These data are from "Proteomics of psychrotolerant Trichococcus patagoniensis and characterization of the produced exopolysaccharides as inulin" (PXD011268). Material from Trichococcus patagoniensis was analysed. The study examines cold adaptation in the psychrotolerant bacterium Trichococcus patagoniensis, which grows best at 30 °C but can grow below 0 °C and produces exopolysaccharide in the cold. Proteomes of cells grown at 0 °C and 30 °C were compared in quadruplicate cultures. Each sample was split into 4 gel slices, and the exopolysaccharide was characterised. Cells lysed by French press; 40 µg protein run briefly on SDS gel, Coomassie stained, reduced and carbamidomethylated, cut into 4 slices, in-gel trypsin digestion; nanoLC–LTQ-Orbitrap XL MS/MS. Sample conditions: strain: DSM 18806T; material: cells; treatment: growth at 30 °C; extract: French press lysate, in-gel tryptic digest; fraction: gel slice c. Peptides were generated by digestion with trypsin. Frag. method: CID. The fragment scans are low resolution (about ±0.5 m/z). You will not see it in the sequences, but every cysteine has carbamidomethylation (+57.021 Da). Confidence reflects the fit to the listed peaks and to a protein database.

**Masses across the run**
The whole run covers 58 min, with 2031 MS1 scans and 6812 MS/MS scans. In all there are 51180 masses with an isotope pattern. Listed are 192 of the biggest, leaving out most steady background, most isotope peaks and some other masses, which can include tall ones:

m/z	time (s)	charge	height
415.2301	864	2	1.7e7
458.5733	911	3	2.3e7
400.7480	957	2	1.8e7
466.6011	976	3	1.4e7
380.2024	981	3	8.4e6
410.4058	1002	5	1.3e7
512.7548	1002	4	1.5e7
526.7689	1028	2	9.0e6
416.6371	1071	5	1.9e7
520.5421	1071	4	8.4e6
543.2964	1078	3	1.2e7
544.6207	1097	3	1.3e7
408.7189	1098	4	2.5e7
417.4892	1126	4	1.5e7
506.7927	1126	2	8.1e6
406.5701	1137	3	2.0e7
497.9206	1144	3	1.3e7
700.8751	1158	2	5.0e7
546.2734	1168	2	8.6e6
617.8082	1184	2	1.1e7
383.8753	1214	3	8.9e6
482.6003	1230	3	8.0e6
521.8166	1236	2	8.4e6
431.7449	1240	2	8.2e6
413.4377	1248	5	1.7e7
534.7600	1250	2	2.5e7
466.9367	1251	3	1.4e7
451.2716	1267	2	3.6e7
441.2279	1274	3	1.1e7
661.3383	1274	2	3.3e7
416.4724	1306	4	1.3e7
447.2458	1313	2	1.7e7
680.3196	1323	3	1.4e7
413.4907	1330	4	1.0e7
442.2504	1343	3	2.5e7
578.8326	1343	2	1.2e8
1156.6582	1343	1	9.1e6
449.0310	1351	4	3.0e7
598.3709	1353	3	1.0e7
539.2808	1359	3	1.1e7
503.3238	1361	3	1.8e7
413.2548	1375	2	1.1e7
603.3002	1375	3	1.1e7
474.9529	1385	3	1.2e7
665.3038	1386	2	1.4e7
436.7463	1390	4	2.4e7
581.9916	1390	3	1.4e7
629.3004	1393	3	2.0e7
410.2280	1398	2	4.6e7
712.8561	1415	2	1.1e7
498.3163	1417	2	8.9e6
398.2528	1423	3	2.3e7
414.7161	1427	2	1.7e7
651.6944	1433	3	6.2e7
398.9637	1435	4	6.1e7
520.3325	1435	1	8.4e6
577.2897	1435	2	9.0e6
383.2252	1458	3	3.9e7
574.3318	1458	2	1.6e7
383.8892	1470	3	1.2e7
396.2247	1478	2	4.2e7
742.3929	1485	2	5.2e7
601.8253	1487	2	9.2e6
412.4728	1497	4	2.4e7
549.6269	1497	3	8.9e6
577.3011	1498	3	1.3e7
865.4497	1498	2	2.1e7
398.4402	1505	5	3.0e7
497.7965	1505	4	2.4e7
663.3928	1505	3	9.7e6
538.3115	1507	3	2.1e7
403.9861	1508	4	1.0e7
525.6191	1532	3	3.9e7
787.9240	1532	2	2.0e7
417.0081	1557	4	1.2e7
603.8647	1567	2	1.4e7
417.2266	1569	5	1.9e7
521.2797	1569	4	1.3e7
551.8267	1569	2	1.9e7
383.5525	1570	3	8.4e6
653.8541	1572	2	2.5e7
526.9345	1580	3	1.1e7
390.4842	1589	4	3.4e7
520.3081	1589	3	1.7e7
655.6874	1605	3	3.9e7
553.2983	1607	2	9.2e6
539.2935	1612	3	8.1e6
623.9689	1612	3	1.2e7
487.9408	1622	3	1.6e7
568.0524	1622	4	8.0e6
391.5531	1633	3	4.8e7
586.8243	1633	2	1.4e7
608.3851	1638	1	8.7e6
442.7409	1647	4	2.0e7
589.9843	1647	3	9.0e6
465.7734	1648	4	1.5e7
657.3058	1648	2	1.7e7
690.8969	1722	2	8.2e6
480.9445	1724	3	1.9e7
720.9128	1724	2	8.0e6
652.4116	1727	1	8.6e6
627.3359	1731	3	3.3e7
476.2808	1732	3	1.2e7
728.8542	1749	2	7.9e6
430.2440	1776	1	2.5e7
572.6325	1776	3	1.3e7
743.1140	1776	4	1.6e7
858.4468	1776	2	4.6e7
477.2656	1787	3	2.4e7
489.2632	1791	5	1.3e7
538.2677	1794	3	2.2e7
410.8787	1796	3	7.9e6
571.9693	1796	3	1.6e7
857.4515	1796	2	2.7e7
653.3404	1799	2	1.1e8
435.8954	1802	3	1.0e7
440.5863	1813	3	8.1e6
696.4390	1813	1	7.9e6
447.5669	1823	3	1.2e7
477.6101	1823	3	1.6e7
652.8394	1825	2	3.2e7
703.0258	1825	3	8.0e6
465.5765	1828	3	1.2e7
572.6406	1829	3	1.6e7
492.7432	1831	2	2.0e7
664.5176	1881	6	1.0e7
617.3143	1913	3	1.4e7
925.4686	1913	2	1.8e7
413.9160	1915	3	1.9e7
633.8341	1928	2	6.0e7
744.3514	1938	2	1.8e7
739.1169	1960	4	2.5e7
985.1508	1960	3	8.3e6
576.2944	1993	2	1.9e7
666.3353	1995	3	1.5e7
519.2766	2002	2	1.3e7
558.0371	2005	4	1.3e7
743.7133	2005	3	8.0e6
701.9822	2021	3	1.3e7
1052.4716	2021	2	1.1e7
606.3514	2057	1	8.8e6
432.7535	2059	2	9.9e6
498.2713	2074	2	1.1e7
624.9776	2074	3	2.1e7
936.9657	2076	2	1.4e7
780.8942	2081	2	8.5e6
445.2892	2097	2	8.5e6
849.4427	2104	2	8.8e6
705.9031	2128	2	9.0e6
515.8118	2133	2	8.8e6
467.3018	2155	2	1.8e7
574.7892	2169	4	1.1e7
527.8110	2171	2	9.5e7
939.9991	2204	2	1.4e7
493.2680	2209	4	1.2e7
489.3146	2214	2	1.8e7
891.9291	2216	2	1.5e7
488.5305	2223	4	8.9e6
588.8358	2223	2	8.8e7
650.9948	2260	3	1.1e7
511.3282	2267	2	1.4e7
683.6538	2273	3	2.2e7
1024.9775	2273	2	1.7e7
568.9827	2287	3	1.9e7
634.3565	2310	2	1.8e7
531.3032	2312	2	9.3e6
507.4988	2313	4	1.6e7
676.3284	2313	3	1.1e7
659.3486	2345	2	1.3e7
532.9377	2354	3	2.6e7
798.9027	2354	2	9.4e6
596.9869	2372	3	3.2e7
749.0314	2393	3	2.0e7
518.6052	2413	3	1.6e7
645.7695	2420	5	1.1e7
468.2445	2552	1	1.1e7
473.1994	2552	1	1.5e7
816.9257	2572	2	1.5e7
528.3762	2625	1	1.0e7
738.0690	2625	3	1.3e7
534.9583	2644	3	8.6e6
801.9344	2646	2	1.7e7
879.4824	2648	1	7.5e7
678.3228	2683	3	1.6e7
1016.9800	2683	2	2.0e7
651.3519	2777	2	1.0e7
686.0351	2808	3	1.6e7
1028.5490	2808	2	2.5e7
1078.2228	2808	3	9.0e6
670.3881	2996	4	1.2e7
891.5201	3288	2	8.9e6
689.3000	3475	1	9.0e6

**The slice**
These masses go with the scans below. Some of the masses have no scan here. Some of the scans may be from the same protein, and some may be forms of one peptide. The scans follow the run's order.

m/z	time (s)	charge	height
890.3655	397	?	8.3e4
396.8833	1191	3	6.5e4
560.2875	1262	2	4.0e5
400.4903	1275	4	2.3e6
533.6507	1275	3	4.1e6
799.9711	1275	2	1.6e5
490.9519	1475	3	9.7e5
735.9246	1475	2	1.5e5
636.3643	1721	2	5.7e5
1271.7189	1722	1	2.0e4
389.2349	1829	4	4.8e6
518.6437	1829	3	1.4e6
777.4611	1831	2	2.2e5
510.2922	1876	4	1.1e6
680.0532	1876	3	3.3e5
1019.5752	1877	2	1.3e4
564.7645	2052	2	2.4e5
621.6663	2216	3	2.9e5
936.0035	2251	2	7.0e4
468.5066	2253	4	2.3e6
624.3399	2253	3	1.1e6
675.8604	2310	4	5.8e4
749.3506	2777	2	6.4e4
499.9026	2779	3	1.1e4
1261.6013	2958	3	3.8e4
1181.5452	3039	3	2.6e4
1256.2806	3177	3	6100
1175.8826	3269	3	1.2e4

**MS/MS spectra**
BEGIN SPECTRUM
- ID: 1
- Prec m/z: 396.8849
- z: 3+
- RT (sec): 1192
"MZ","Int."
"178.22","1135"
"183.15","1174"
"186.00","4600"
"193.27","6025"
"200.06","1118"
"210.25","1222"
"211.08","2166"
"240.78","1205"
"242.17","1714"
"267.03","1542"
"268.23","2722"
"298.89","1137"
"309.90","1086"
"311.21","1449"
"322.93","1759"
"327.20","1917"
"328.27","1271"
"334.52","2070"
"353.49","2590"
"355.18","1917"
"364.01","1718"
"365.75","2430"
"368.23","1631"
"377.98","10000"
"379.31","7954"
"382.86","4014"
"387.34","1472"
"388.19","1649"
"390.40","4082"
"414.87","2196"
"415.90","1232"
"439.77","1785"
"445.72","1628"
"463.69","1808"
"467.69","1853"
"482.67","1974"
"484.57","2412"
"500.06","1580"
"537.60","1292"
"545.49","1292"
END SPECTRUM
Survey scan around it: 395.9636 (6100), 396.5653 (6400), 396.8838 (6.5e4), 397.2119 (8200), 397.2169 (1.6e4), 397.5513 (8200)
Assignments: no assignments
Best hit: unassigned

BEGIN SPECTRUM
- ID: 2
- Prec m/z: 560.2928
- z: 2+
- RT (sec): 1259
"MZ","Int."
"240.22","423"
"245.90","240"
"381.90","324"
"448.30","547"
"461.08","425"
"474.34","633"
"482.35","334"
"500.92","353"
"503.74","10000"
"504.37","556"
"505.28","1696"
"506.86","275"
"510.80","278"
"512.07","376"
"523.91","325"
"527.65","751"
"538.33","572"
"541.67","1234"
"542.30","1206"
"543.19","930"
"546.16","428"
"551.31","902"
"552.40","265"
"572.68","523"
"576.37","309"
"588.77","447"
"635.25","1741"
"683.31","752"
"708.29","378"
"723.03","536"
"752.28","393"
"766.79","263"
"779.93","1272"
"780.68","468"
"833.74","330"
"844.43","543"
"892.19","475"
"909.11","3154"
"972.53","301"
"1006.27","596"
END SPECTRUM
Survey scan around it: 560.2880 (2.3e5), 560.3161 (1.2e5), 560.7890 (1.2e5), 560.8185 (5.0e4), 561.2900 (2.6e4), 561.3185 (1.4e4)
Assignments: [(723.03, "y6"), (779.93, "y7"), (909.11, "y8"), (1006.27, "y9"), (503.74, "y9^2"), (892.19, "y8-NH3"), (551.31, "precursor-H2O^2")]
Best hit: LPEGFQTAEK, probability 99%
From: Acetyl-coenzyme A carboxylase carboxyl transferase subunit beta (accD, A0A2T5IKG7)

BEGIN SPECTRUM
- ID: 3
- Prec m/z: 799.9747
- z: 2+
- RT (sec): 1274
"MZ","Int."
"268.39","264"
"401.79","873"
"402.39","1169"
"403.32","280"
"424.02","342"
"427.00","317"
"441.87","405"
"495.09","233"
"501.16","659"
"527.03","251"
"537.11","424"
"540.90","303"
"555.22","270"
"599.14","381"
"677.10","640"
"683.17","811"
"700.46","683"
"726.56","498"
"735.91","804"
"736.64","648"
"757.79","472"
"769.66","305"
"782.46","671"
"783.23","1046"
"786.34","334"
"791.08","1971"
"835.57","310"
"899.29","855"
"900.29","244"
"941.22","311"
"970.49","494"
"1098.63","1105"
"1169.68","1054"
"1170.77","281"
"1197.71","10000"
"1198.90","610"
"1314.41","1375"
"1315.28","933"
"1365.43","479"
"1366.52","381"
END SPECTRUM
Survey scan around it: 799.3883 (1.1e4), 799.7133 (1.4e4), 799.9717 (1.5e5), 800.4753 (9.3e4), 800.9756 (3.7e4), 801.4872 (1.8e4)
Assignments: [(402.39, "y4"), (501.16, "y5"), (700.46, "y7"), (1314.41, "y12"), (735.91, "y13^2"), (786.34, "b6"), (899.29, "b7"), (970.49, "b8"), (1098.63, "b9"), (1197.71, "b10"), (527.03, "b4-H2O"), (1169.68, "a10"), (683.17, "y7-NH3 or b12^2"), (791.08, "precursor-H2O^2"), (403.32, "y4 isotope"), (900.29, "b7 isotope"), (1198.90, "b10 isotope"), (1315.28, "y12 isotope")]
Best hit: KRPYIQIAQVPASK, probability 99%
From: Acetyl-coenzyme A carboxylase carboxyl transferase subunit beta (accD, A0A2T5IKG7)

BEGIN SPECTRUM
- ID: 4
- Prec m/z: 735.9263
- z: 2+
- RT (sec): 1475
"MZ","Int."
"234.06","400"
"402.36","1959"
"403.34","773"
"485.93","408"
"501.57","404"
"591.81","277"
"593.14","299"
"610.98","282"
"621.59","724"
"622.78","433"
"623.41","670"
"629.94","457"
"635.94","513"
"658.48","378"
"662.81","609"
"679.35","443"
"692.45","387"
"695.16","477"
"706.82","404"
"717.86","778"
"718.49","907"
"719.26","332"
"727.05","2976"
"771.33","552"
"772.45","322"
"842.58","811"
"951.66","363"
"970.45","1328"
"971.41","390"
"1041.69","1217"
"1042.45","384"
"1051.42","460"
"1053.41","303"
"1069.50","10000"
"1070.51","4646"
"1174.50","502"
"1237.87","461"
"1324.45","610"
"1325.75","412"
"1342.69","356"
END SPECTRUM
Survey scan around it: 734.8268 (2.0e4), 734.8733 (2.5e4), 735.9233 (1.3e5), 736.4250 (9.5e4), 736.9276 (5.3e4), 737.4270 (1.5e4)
Against scan 3, this peptide measures about 128.10 Da lighter. The peaks in common include that scan's y4. Shifted by that mass: scan 3's b7 to 771.33 (b6 here), b8 to 842.58 (b7 here), b9 to 970.45 (b8 here), b10 to 1069.50 (b9 here).
Assignments: [(234.06, "y2"), (402.36, "y4"), (771.33, "b6"), (842.58, "b7"), (970.45, "b8"), (1069.50, "b9"), (1051.42, "b9-H2O"), (1041.69, "a9"), (727.05, "precursor-H2O^2"), (772.45, "b6 isotope"), (971.41, "b8 isotope"), (1070.51, "b9 isotope")]
Best hit: RPYIQIAQVPASK, probability 99%
From: Acetyl-coenzyme A carboxylase carboxyl transferase subunit beta (accD, A0A2T5IKG7)

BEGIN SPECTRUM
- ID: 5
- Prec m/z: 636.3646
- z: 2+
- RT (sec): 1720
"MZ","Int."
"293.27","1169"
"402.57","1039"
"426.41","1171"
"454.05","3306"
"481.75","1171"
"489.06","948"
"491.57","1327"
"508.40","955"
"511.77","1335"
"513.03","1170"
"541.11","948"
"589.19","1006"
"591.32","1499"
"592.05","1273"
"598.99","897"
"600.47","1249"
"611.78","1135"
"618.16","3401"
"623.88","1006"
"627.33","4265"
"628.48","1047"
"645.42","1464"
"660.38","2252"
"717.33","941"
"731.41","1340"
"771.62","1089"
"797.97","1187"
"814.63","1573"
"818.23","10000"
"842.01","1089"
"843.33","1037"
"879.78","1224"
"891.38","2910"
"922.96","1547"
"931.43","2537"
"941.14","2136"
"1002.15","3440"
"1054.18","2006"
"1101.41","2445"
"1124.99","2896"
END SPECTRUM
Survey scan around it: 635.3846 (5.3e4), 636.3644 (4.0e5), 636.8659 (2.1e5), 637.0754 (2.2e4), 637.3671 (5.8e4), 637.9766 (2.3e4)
Assignments: [(660.38, "y6"), (731.41, "y7"), (818.23, "y8"), (931.43, "y9"), (1002.15, "y10"), (1101.41, "y11"), (454.05, "b5"), (541.11, "b6"), (941.14, "b10"), (513.03, "y5-H2O or a6"), (627.33, "precursor-H2O^2")]
Best hit: AVVALSAEEAIAK, probability 99%
From: Pyruvate kinase (C8U37_10753, A0A2T5ILI6)

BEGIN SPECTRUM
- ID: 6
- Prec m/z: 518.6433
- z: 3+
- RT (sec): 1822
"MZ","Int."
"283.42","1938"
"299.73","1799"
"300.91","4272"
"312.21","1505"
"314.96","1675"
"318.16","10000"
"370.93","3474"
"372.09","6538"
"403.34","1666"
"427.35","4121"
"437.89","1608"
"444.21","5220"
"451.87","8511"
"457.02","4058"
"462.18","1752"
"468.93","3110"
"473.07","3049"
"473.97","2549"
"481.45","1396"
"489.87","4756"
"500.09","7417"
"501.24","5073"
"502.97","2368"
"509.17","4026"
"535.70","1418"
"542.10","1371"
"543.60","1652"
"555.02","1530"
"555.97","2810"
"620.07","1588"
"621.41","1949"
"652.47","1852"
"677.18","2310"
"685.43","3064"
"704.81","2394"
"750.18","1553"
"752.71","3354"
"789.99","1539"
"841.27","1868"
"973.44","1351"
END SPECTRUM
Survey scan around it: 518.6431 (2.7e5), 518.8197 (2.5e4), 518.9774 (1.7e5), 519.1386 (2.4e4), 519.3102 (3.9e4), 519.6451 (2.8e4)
Assignments: [(444.21, "y4"), (652.47, "y6"), (621.41, "y11^2"), (685.43, "y12^2"), (451.87, "b8^2"), (555.97, "b10^2"), (370.93, "b10^3"), (403.34, "b11^3"), (704.81, "b13^2")]
Best hit: ALQHLLLLHAPAEK, probability 90%
From: Acetyl-coenzyme A carboxylase carboxyl transferase subunit beta (accD, A0A2T5IKG7)

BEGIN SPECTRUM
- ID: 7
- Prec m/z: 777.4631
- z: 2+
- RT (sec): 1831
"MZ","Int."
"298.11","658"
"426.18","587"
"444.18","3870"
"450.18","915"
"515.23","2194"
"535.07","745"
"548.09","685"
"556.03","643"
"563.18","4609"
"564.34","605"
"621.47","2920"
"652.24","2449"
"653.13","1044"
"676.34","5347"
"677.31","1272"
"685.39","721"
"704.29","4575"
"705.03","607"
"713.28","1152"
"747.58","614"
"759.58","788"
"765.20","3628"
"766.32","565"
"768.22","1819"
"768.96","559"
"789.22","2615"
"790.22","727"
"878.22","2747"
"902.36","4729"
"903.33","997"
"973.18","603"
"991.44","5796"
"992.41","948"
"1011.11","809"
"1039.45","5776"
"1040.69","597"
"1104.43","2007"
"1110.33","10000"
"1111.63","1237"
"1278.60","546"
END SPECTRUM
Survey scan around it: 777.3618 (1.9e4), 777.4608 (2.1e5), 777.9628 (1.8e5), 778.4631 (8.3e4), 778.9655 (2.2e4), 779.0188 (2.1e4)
Same neutral mass as scan 6, in a different charge state and at about the same time. Shared peaks include that scan's y4, y6, y11^2 and y12^2.
Assignments: [(444.18, "y4"), (515.23, "y5"), (652.24, "y6"), (765.20, "y7"), (878.22, "y8"), (991.44, "y9"), (1104.43, "y10"), (621.47, "y11^2"), (685.39, "y12^2"), (450.18, "b4"), (563.18, "b5"), (676.34, "b6"), (789.22, "b7"), (902.36, "b8"), (1039.45, "b9"), (1110.33, "b10"), (1278.60, "b12"), (704.29, "b13^2"), (426.18, "y4-H2O"), (535.07, "a5"), (768.22, "precursor-H2O^2"), (564.34, "b5 isotope"), (653.13, "y6 isotope"), (677.31, "b6 isotope"), (766.32, "y7 isotope"), (790.22, "b7 isotope"), (903.33, "b8 isotope"), (992.41, "y9 isotope")]
Best hit: ALQHLLLLHAPAEK, probability 99%
From: Acetyl-coenzyme A carboxylase carboxyl transferase subunit beta (accD, A0A2T5IKG7)

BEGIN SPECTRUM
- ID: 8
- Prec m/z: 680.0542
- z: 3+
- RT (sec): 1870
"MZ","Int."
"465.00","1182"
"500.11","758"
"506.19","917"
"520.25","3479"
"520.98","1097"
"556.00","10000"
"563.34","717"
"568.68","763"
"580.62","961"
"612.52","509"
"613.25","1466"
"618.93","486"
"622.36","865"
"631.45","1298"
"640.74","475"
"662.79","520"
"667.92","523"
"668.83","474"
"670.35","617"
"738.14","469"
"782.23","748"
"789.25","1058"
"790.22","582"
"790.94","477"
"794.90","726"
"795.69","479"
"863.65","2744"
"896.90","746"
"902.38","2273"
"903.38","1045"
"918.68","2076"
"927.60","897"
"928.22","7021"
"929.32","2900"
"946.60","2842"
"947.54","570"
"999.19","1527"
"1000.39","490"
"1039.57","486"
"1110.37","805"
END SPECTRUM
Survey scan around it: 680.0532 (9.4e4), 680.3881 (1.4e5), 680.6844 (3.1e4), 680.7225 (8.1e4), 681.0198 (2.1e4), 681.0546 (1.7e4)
Compared with scan 7, this peptide measures about 484.23 Da heavier. The peaks in common include scan 7's b7, b8, b9 and b10. Moved by the same mass, divided by the ion's charge: scan 7's b13^2 to 946.60 (b18^2 here), y4 to 928.22 (y9 here), y5 to 999.19 (y10 here), y11^2 to 863.65 (y16^2 here), y12^2 to 927.60 (y17^2 here).
Assignments: [(928.22, "y9"), (465.00, "y9^2"), (999.19, "y10"), (500.11, "y10^2"), (568.68, "y11^2"), (738.14, "y14^2"), (863.65, "y16^2"), (927.60, "y17^2"), (789.25, "b7"), (902.38, "b8"), (1039.57, "b9"), (520.25, "b9^2"), (1110.37, "b10"), (556.00, "b10^2"), (896.90, "b17^2"), (946.60, "b18^2"), (790.22, "b7 isotope"), (903.38, "b8 isotope"), (929.32, "y9 isotope")]
Best hit: ALQHLLLLHAPAEKAGEVQ, probability 99%
From: Acetyl-coenzyme A carboxylase carboxyl transferase subunit beta (accD, A0A2T5IKG7)

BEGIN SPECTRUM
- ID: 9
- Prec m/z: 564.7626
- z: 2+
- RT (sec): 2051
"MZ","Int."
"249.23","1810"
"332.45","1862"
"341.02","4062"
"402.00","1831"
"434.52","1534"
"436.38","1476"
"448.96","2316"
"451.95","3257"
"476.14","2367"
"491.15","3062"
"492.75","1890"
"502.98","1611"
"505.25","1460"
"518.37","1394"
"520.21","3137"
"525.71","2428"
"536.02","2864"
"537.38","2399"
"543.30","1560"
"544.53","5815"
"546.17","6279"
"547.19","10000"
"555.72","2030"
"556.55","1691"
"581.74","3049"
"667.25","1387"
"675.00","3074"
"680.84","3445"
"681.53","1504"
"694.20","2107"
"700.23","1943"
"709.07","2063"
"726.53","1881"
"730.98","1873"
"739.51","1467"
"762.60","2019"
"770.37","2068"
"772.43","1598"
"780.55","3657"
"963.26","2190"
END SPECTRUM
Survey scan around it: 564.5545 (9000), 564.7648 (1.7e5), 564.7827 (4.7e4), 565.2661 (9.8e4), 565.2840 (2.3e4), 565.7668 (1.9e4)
Assignments: [(448.96, "y4"), (520.21, "y5"), (667.25, "y6"), (555.72, "precursor-H2O^2")]
Best hit: VGSAFFAETEA, probability 30% / anything else, probability 70%
From: Pyridoxal phosphate homeostasis protein (C8U37_101122, A0A2T5IR39), if the peptide is right

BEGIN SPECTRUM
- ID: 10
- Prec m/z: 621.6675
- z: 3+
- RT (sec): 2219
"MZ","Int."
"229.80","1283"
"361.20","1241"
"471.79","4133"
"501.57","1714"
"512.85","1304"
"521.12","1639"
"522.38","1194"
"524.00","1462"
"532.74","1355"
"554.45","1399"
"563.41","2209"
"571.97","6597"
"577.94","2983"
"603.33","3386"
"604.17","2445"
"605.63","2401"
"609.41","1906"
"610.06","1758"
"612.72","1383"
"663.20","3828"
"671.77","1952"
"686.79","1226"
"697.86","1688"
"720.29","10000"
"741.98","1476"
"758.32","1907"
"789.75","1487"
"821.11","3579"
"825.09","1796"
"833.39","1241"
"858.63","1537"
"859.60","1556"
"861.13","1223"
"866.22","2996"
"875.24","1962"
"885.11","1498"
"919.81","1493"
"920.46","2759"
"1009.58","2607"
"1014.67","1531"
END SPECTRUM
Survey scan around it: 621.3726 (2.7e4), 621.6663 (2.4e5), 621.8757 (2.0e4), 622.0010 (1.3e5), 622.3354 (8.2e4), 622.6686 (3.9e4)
Assignments: [(521.12, "y4"), (663.20, "y6"), (720.29, "y7"), (821.11, "y8"), (920.46, "y9"), (610.06, "y12^2"), (471.79, "b9^2"), (571.97, "b11^2"), (671.77, "b14^2"), (512.85, "b10-H2O^2")]
Best hit: EKTGLDEAVVTGAAFINK, probability 90%
From: Acetyl-coenzyme A carboxylase carboxyl transferase subunit beta (accD, A0A2T5IKG7)

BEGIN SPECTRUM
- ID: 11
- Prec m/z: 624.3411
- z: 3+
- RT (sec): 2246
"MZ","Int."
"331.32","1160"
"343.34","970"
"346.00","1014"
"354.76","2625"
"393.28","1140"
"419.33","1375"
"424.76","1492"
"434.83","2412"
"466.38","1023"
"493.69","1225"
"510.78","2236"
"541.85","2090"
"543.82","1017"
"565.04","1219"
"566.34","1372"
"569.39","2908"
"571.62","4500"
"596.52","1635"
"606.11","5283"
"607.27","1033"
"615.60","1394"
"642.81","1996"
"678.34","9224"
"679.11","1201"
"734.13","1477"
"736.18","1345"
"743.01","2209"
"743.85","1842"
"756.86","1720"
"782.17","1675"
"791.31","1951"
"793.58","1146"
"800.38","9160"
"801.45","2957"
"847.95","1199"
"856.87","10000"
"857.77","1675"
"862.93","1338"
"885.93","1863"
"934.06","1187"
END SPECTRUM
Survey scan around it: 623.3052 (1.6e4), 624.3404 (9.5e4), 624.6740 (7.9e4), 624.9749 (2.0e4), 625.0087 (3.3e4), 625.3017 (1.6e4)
Assignments: [(493.69, "y9^2"), (642.81, "y12^2"), (678.34, "y13^2"), (743.01, "y14^2"), (800.38, "y15^2"), (856.87, "y16^2"), (571.62, "y16^3"), (885.93, "y17^2"), (862.93, "b17^2"), (434.83, "b9-H2O^2")]
Best hit: TGLDEAVVTGAAFINKHK, probability 99%
From: Acetyl-coenzyme A carboxylase carboxyl transferase subunit beta (accD, A0A2T5IKG7)

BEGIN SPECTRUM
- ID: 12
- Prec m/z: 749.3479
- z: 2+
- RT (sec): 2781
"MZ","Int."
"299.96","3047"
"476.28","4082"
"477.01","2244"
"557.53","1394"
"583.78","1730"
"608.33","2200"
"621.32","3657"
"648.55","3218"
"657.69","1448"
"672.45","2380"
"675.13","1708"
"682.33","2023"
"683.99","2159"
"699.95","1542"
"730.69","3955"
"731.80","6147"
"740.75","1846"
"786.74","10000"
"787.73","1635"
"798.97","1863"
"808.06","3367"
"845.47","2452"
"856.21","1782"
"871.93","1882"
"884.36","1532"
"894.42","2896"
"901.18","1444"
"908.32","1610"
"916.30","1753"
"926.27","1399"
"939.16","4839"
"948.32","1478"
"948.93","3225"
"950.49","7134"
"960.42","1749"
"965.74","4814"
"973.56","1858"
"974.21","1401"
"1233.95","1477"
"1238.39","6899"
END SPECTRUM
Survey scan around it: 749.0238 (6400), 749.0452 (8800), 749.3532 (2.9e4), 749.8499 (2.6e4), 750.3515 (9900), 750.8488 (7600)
Assignments: [(477.01, "y4"), (608.33, "y5"), (808.06, "y7"), (939.16, "y8"), (1238.39, "y11"), (683.99, "y12^2")]
Best hit: MQEGIMSLMQMAK, probability 99%
From: Acetyl-coenzyme A carboxylase carboxyl transferase subunit beta (accD, A0A2T5IKG7)

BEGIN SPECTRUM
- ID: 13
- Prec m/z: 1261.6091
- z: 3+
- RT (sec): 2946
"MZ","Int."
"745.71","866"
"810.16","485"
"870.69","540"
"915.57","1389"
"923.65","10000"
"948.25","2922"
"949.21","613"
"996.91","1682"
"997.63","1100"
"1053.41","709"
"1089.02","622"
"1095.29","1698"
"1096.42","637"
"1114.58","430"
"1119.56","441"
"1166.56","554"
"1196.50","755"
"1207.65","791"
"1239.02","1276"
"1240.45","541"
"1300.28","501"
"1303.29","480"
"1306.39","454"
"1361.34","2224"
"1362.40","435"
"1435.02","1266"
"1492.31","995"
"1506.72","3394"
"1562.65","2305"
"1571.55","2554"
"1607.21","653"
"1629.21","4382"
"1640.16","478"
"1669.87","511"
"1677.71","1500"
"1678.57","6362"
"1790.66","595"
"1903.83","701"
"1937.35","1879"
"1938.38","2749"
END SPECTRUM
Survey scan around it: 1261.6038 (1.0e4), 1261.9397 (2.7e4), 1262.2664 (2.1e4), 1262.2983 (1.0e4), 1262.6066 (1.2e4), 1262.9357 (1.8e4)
Assignments: [(948.25, "y8"), (1095.29, "y9"), (1166.56, "y10"), (745.71, "y13^2"), (923.65, "y16^2"), (996.91, "y17^2"), (1053.41, "y18^2"), (1089.02, "y19^2"), (1239.02, "y21^2"), (1303.29, "y22^2"), (1361.34, "y23^2"), (1435.02, "y24^2"), (1506.72, "y26^2"), (1571.55, "y27^2"), (1629.21, "y28^2"), (1678.57, "y29^2"), (1306.39, "b12"), (1492.31, "b13"), (1677.71, "b15"), (1790.66, "b16"), (1562.65, "y27-NH3^2 or y27-H2O^2"), (949.21, "y8 isotope"), (1096.42, "y9 isotope")]
Best hit: ISNIVDEGSFDEWNALM[Oxidation]PEENPLAFPGYENKLK, probability 99%
From: Acetyl-coenzyme A carboxylase carboxyl transferase subunit beta (accD, A0A2T5IKG7)

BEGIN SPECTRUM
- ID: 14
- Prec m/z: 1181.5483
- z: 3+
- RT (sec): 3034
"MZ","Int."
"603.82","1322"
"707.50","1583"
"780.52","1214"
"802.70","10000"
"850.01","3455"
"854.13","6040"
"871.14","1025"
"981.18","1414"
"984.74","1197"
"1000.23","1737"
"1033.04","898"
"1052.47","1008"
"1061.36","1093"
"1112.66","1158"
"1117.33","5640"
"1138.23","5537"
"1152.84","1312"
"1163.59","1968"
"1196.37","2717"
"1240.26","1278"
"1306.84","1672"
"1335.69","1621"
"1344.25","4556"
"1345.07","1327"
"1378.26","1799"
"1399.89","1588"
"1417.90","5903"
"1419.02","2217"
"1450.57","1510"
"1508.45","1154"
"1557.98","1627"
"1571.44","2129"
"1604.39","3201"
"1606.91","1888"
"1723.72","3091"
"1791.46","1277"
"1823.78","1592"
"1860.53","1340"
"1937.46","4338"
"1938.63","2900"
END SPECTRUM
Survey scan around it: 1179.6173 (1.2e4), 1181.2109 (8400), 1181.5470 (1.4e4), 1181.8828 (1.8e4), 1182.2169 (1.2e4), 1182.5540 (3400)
Assignments: [(854.13, "y7"), (1378.26, "y12"), (1604.39, "y14"), (802.70, "y14^2"), (1240.26, "y21^2"), (1450.57, "y25^2"), (1508.45, "y26^2"), (1557.98, "y27^2"), (1937.46, "b17"), (1344.25, "b24^2"), (1417.90, "b25^2"), (1117.33, "y10-H2O"), (1335.69, "b24-H2O^2"), (1938.63, "b17 isotope")]
Best hit: ISNIVDEGSFDEWNALM[Oxidation]PEENPLAFPGYENK via the M+1 peak, probability 80% / anything else, probability 20%
From: Acetyl-coenzyme A carboxylase carboxyl transferase subunit beta (accD, A0A2T5IKG7), if the peptide is right

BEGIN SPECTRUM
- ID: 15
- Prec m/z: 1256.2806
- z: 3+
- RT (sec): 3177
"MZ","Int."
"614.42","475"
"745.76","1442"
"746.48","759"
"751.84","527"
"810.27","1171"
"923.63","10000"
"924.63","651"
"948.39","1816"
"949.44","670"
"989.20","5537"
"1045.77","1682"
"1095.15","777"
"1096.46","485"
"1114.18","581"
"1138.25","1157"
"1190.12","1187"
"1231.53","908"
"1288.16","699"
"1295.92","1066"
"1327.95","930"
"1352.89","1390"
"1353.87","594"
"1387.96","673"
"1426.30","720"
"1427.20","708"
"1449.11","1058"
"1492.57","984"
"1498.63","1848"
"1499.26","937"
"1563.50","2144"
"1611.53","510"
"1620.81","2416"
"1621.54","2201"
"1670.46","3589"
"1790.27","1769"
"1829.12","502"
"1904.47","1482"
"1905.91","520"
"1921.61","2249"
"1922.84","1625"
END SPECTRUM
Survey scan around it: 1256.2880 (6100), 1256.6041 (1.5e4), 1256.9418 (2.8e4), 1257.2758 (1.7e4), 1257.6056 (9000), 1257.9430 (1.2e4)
Against scan 13, this peptide measures about 15.99 Da lighter. Shared peaks include scan 13's b13, y8, y13^2 and y16^2. Shifted by that mass, divided by the ion's charge: scan 13's y17^2 to 989.20, y18^2 to 1045.77, y21^2 to 1231.53, y23^2 to 1352.89, y26^2 to 1498.63.
Assignments: [(948.39, "y8"), (745.76, "y13^2"), (923.63, "y16^2"), (989.20, "y17^2"), (1045.77, "y18^2"), (1138.25, "y20^2"), (1231.53, "y21^2"), (1295.92, "y22^2"), (1352.89, "y23^2"), (1498.63, "y26^2"), (1563.50, "y27^2"), (1620.81, "y28^2"), (1670.46, "y29^2"), (1492.57, "b13"), (1921.61, "b17"), (1611.53, "y28-H2O^2"), (810.27, "b8-H2O or y14^2"), (1327.95, "b24-H2O^2 or b24-NH3^2"), (949.44, "y8 isotope")]
Best hit: ISNIVDEGSFDEWNALMPEENPLAFPGYENKLK, probability 99%
From: Acetyl-coenzyme A carboxylase carboxyl transferase subunit beta (accD, A0A2T5IKG7)

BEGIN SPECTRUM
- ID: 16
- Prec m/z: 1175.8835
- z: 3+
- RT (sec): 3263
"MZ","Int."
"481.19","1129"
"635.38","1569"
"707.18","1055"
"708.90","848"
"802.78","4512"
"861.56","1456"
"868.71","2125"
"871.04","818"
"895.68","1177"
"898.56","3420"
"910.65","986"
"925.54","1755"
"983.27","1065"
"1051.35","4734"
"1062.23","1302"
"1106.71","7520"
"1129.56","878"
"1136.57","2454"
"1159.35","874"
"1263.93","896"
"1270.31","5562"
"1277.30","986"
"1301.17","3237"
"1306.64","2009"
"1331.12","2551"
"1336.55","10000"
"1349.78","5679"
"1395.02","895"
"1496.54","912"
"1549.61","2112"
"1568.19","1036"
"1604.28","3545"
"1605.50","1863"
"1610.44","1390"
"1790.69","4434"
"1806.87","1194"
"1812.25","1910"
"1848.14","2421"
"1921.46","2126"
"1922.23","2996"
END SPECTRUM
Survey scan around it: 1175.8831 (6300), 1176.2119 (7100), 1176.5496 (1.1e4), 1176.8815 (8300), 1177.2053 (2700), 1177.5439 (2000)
Relative to scan 15, the neutral mass is about 241.19 Da lighter. Shifted by that mass, divided by the ion's charge: that scan's y8 to 707.18 (y6 here), y16^2 to 802.78 (y14^2 here), y17^2 to 868.71 (y15^2 here), y29^2 to 1549.61 (y27^2 here).
Assignments: [(707.18, "y6"), (802.78, "y14^2"), (868.71, "y15^2"), (1349.78, "y23^2"), (1549.61, "y27^2"), (1062.23, "b10"), (1790.69, "b16"), (895.68, "b16^2"), (1301.17, "b23^2"), (1336.55, "b24^2"), (1159.35, "b11-H2O")]
Best hit: ISNIVDEGSFDEWNALMPEENPLAFPGYENK, probability 90%
From: Acetyl-coenzyme A carboxylase carboxyl transferase subunit beta (accD, A0A2T5IKG7)

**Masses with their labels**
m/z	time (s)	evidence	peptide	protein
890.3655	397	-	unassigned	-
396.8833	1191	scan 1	unassigned	-
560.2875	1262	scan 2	LPEGFQTAEK	accD
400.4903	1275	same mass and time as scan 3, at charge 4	KRPYIQIAQVPASK	accD
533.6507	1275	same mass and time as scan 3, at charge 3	KRPYIQIAQVPASK	accD
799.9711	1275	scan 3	KRPYIQIAQVPASK	accD
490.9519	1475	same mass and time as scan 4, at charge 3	RPYIQIAQVPASK	accD
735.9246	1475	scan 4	RPYIQIAQVPASK	accD
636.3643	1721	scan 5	AVVALSAEEAIAK	Pyruvate kinase (A0A2T5ILI6)
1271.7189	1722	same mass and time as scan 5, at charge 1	AVVALSAEEAIAK	Pyruvate kinase (A0A2T5ILI6)
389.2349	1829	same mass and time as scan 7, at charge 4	ALQHLLLLHAPAEK	accD
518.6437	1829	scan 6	ALQHLLLLHAPAEK	accD
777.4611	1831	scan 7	ALQHLLLLHAPAEK	accD
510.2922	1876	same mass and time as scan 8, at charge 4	ALQHLLLLHAPAEKAGEVQ	accD
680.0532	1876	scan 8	ALQHLLLLHAPAEKAGEVQ	accD
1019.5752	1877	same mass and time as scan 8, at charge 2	ALQHLLLLHAPAEKAGEVQ	accD
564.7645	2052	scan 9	VGSAFFAETEA (only a guess)	Pyridoxal phosphate homeostasis protein (A0A2T5IR39), if the peptide is right
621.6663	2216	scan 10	EKTGLDEAVVTGAAFINK	accD
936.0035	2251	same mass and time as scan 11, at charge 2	TGLDEAVVTGAAFINKHK	accD
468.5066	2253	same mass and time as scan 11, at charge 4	TGLDEAVVTGAAFINKHK	accD
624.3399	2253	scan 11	TGLDEAVVTGAAFINKHK	accD
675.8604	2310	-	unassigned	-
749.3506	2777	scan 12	MQEGIMSLMQMAK	accD
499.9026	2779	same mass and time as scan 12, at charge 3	MQEGIMSLMQMAK	accD
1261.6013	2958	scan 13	ISNIVDEGSFDEWNALM[Oxidation]PEENPLAFPGYENKLK	accD
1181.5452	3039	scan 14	ISNIVDEGSFDEWNALM[Oxidation]PEENPLAFPGYENK via the M+1 peak (uncertain)	accD, if the peptide is right
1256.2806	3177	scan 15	ISNIVDEGSFDEWNALMPEENPLAFPGYENKLK	accD
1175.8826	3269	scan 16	ISNIVDEGSFDEWNALMPEENPLAFPGYENK	accD

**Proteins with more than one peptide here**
- Scans 2, 3, 4, 6, 7, 8, 10, 11, 12, 13, 15 and 16: 10 peptides of Acetyl-coenzyme A carboxylase carboxyl transferase subunit beta (accD, A0A2T5IKG7). These scans cover residues 6-19, 68-100, 104-123, 171-183, 245-254 and 273-291 of its 291 residues. Scan 14 may belong here too.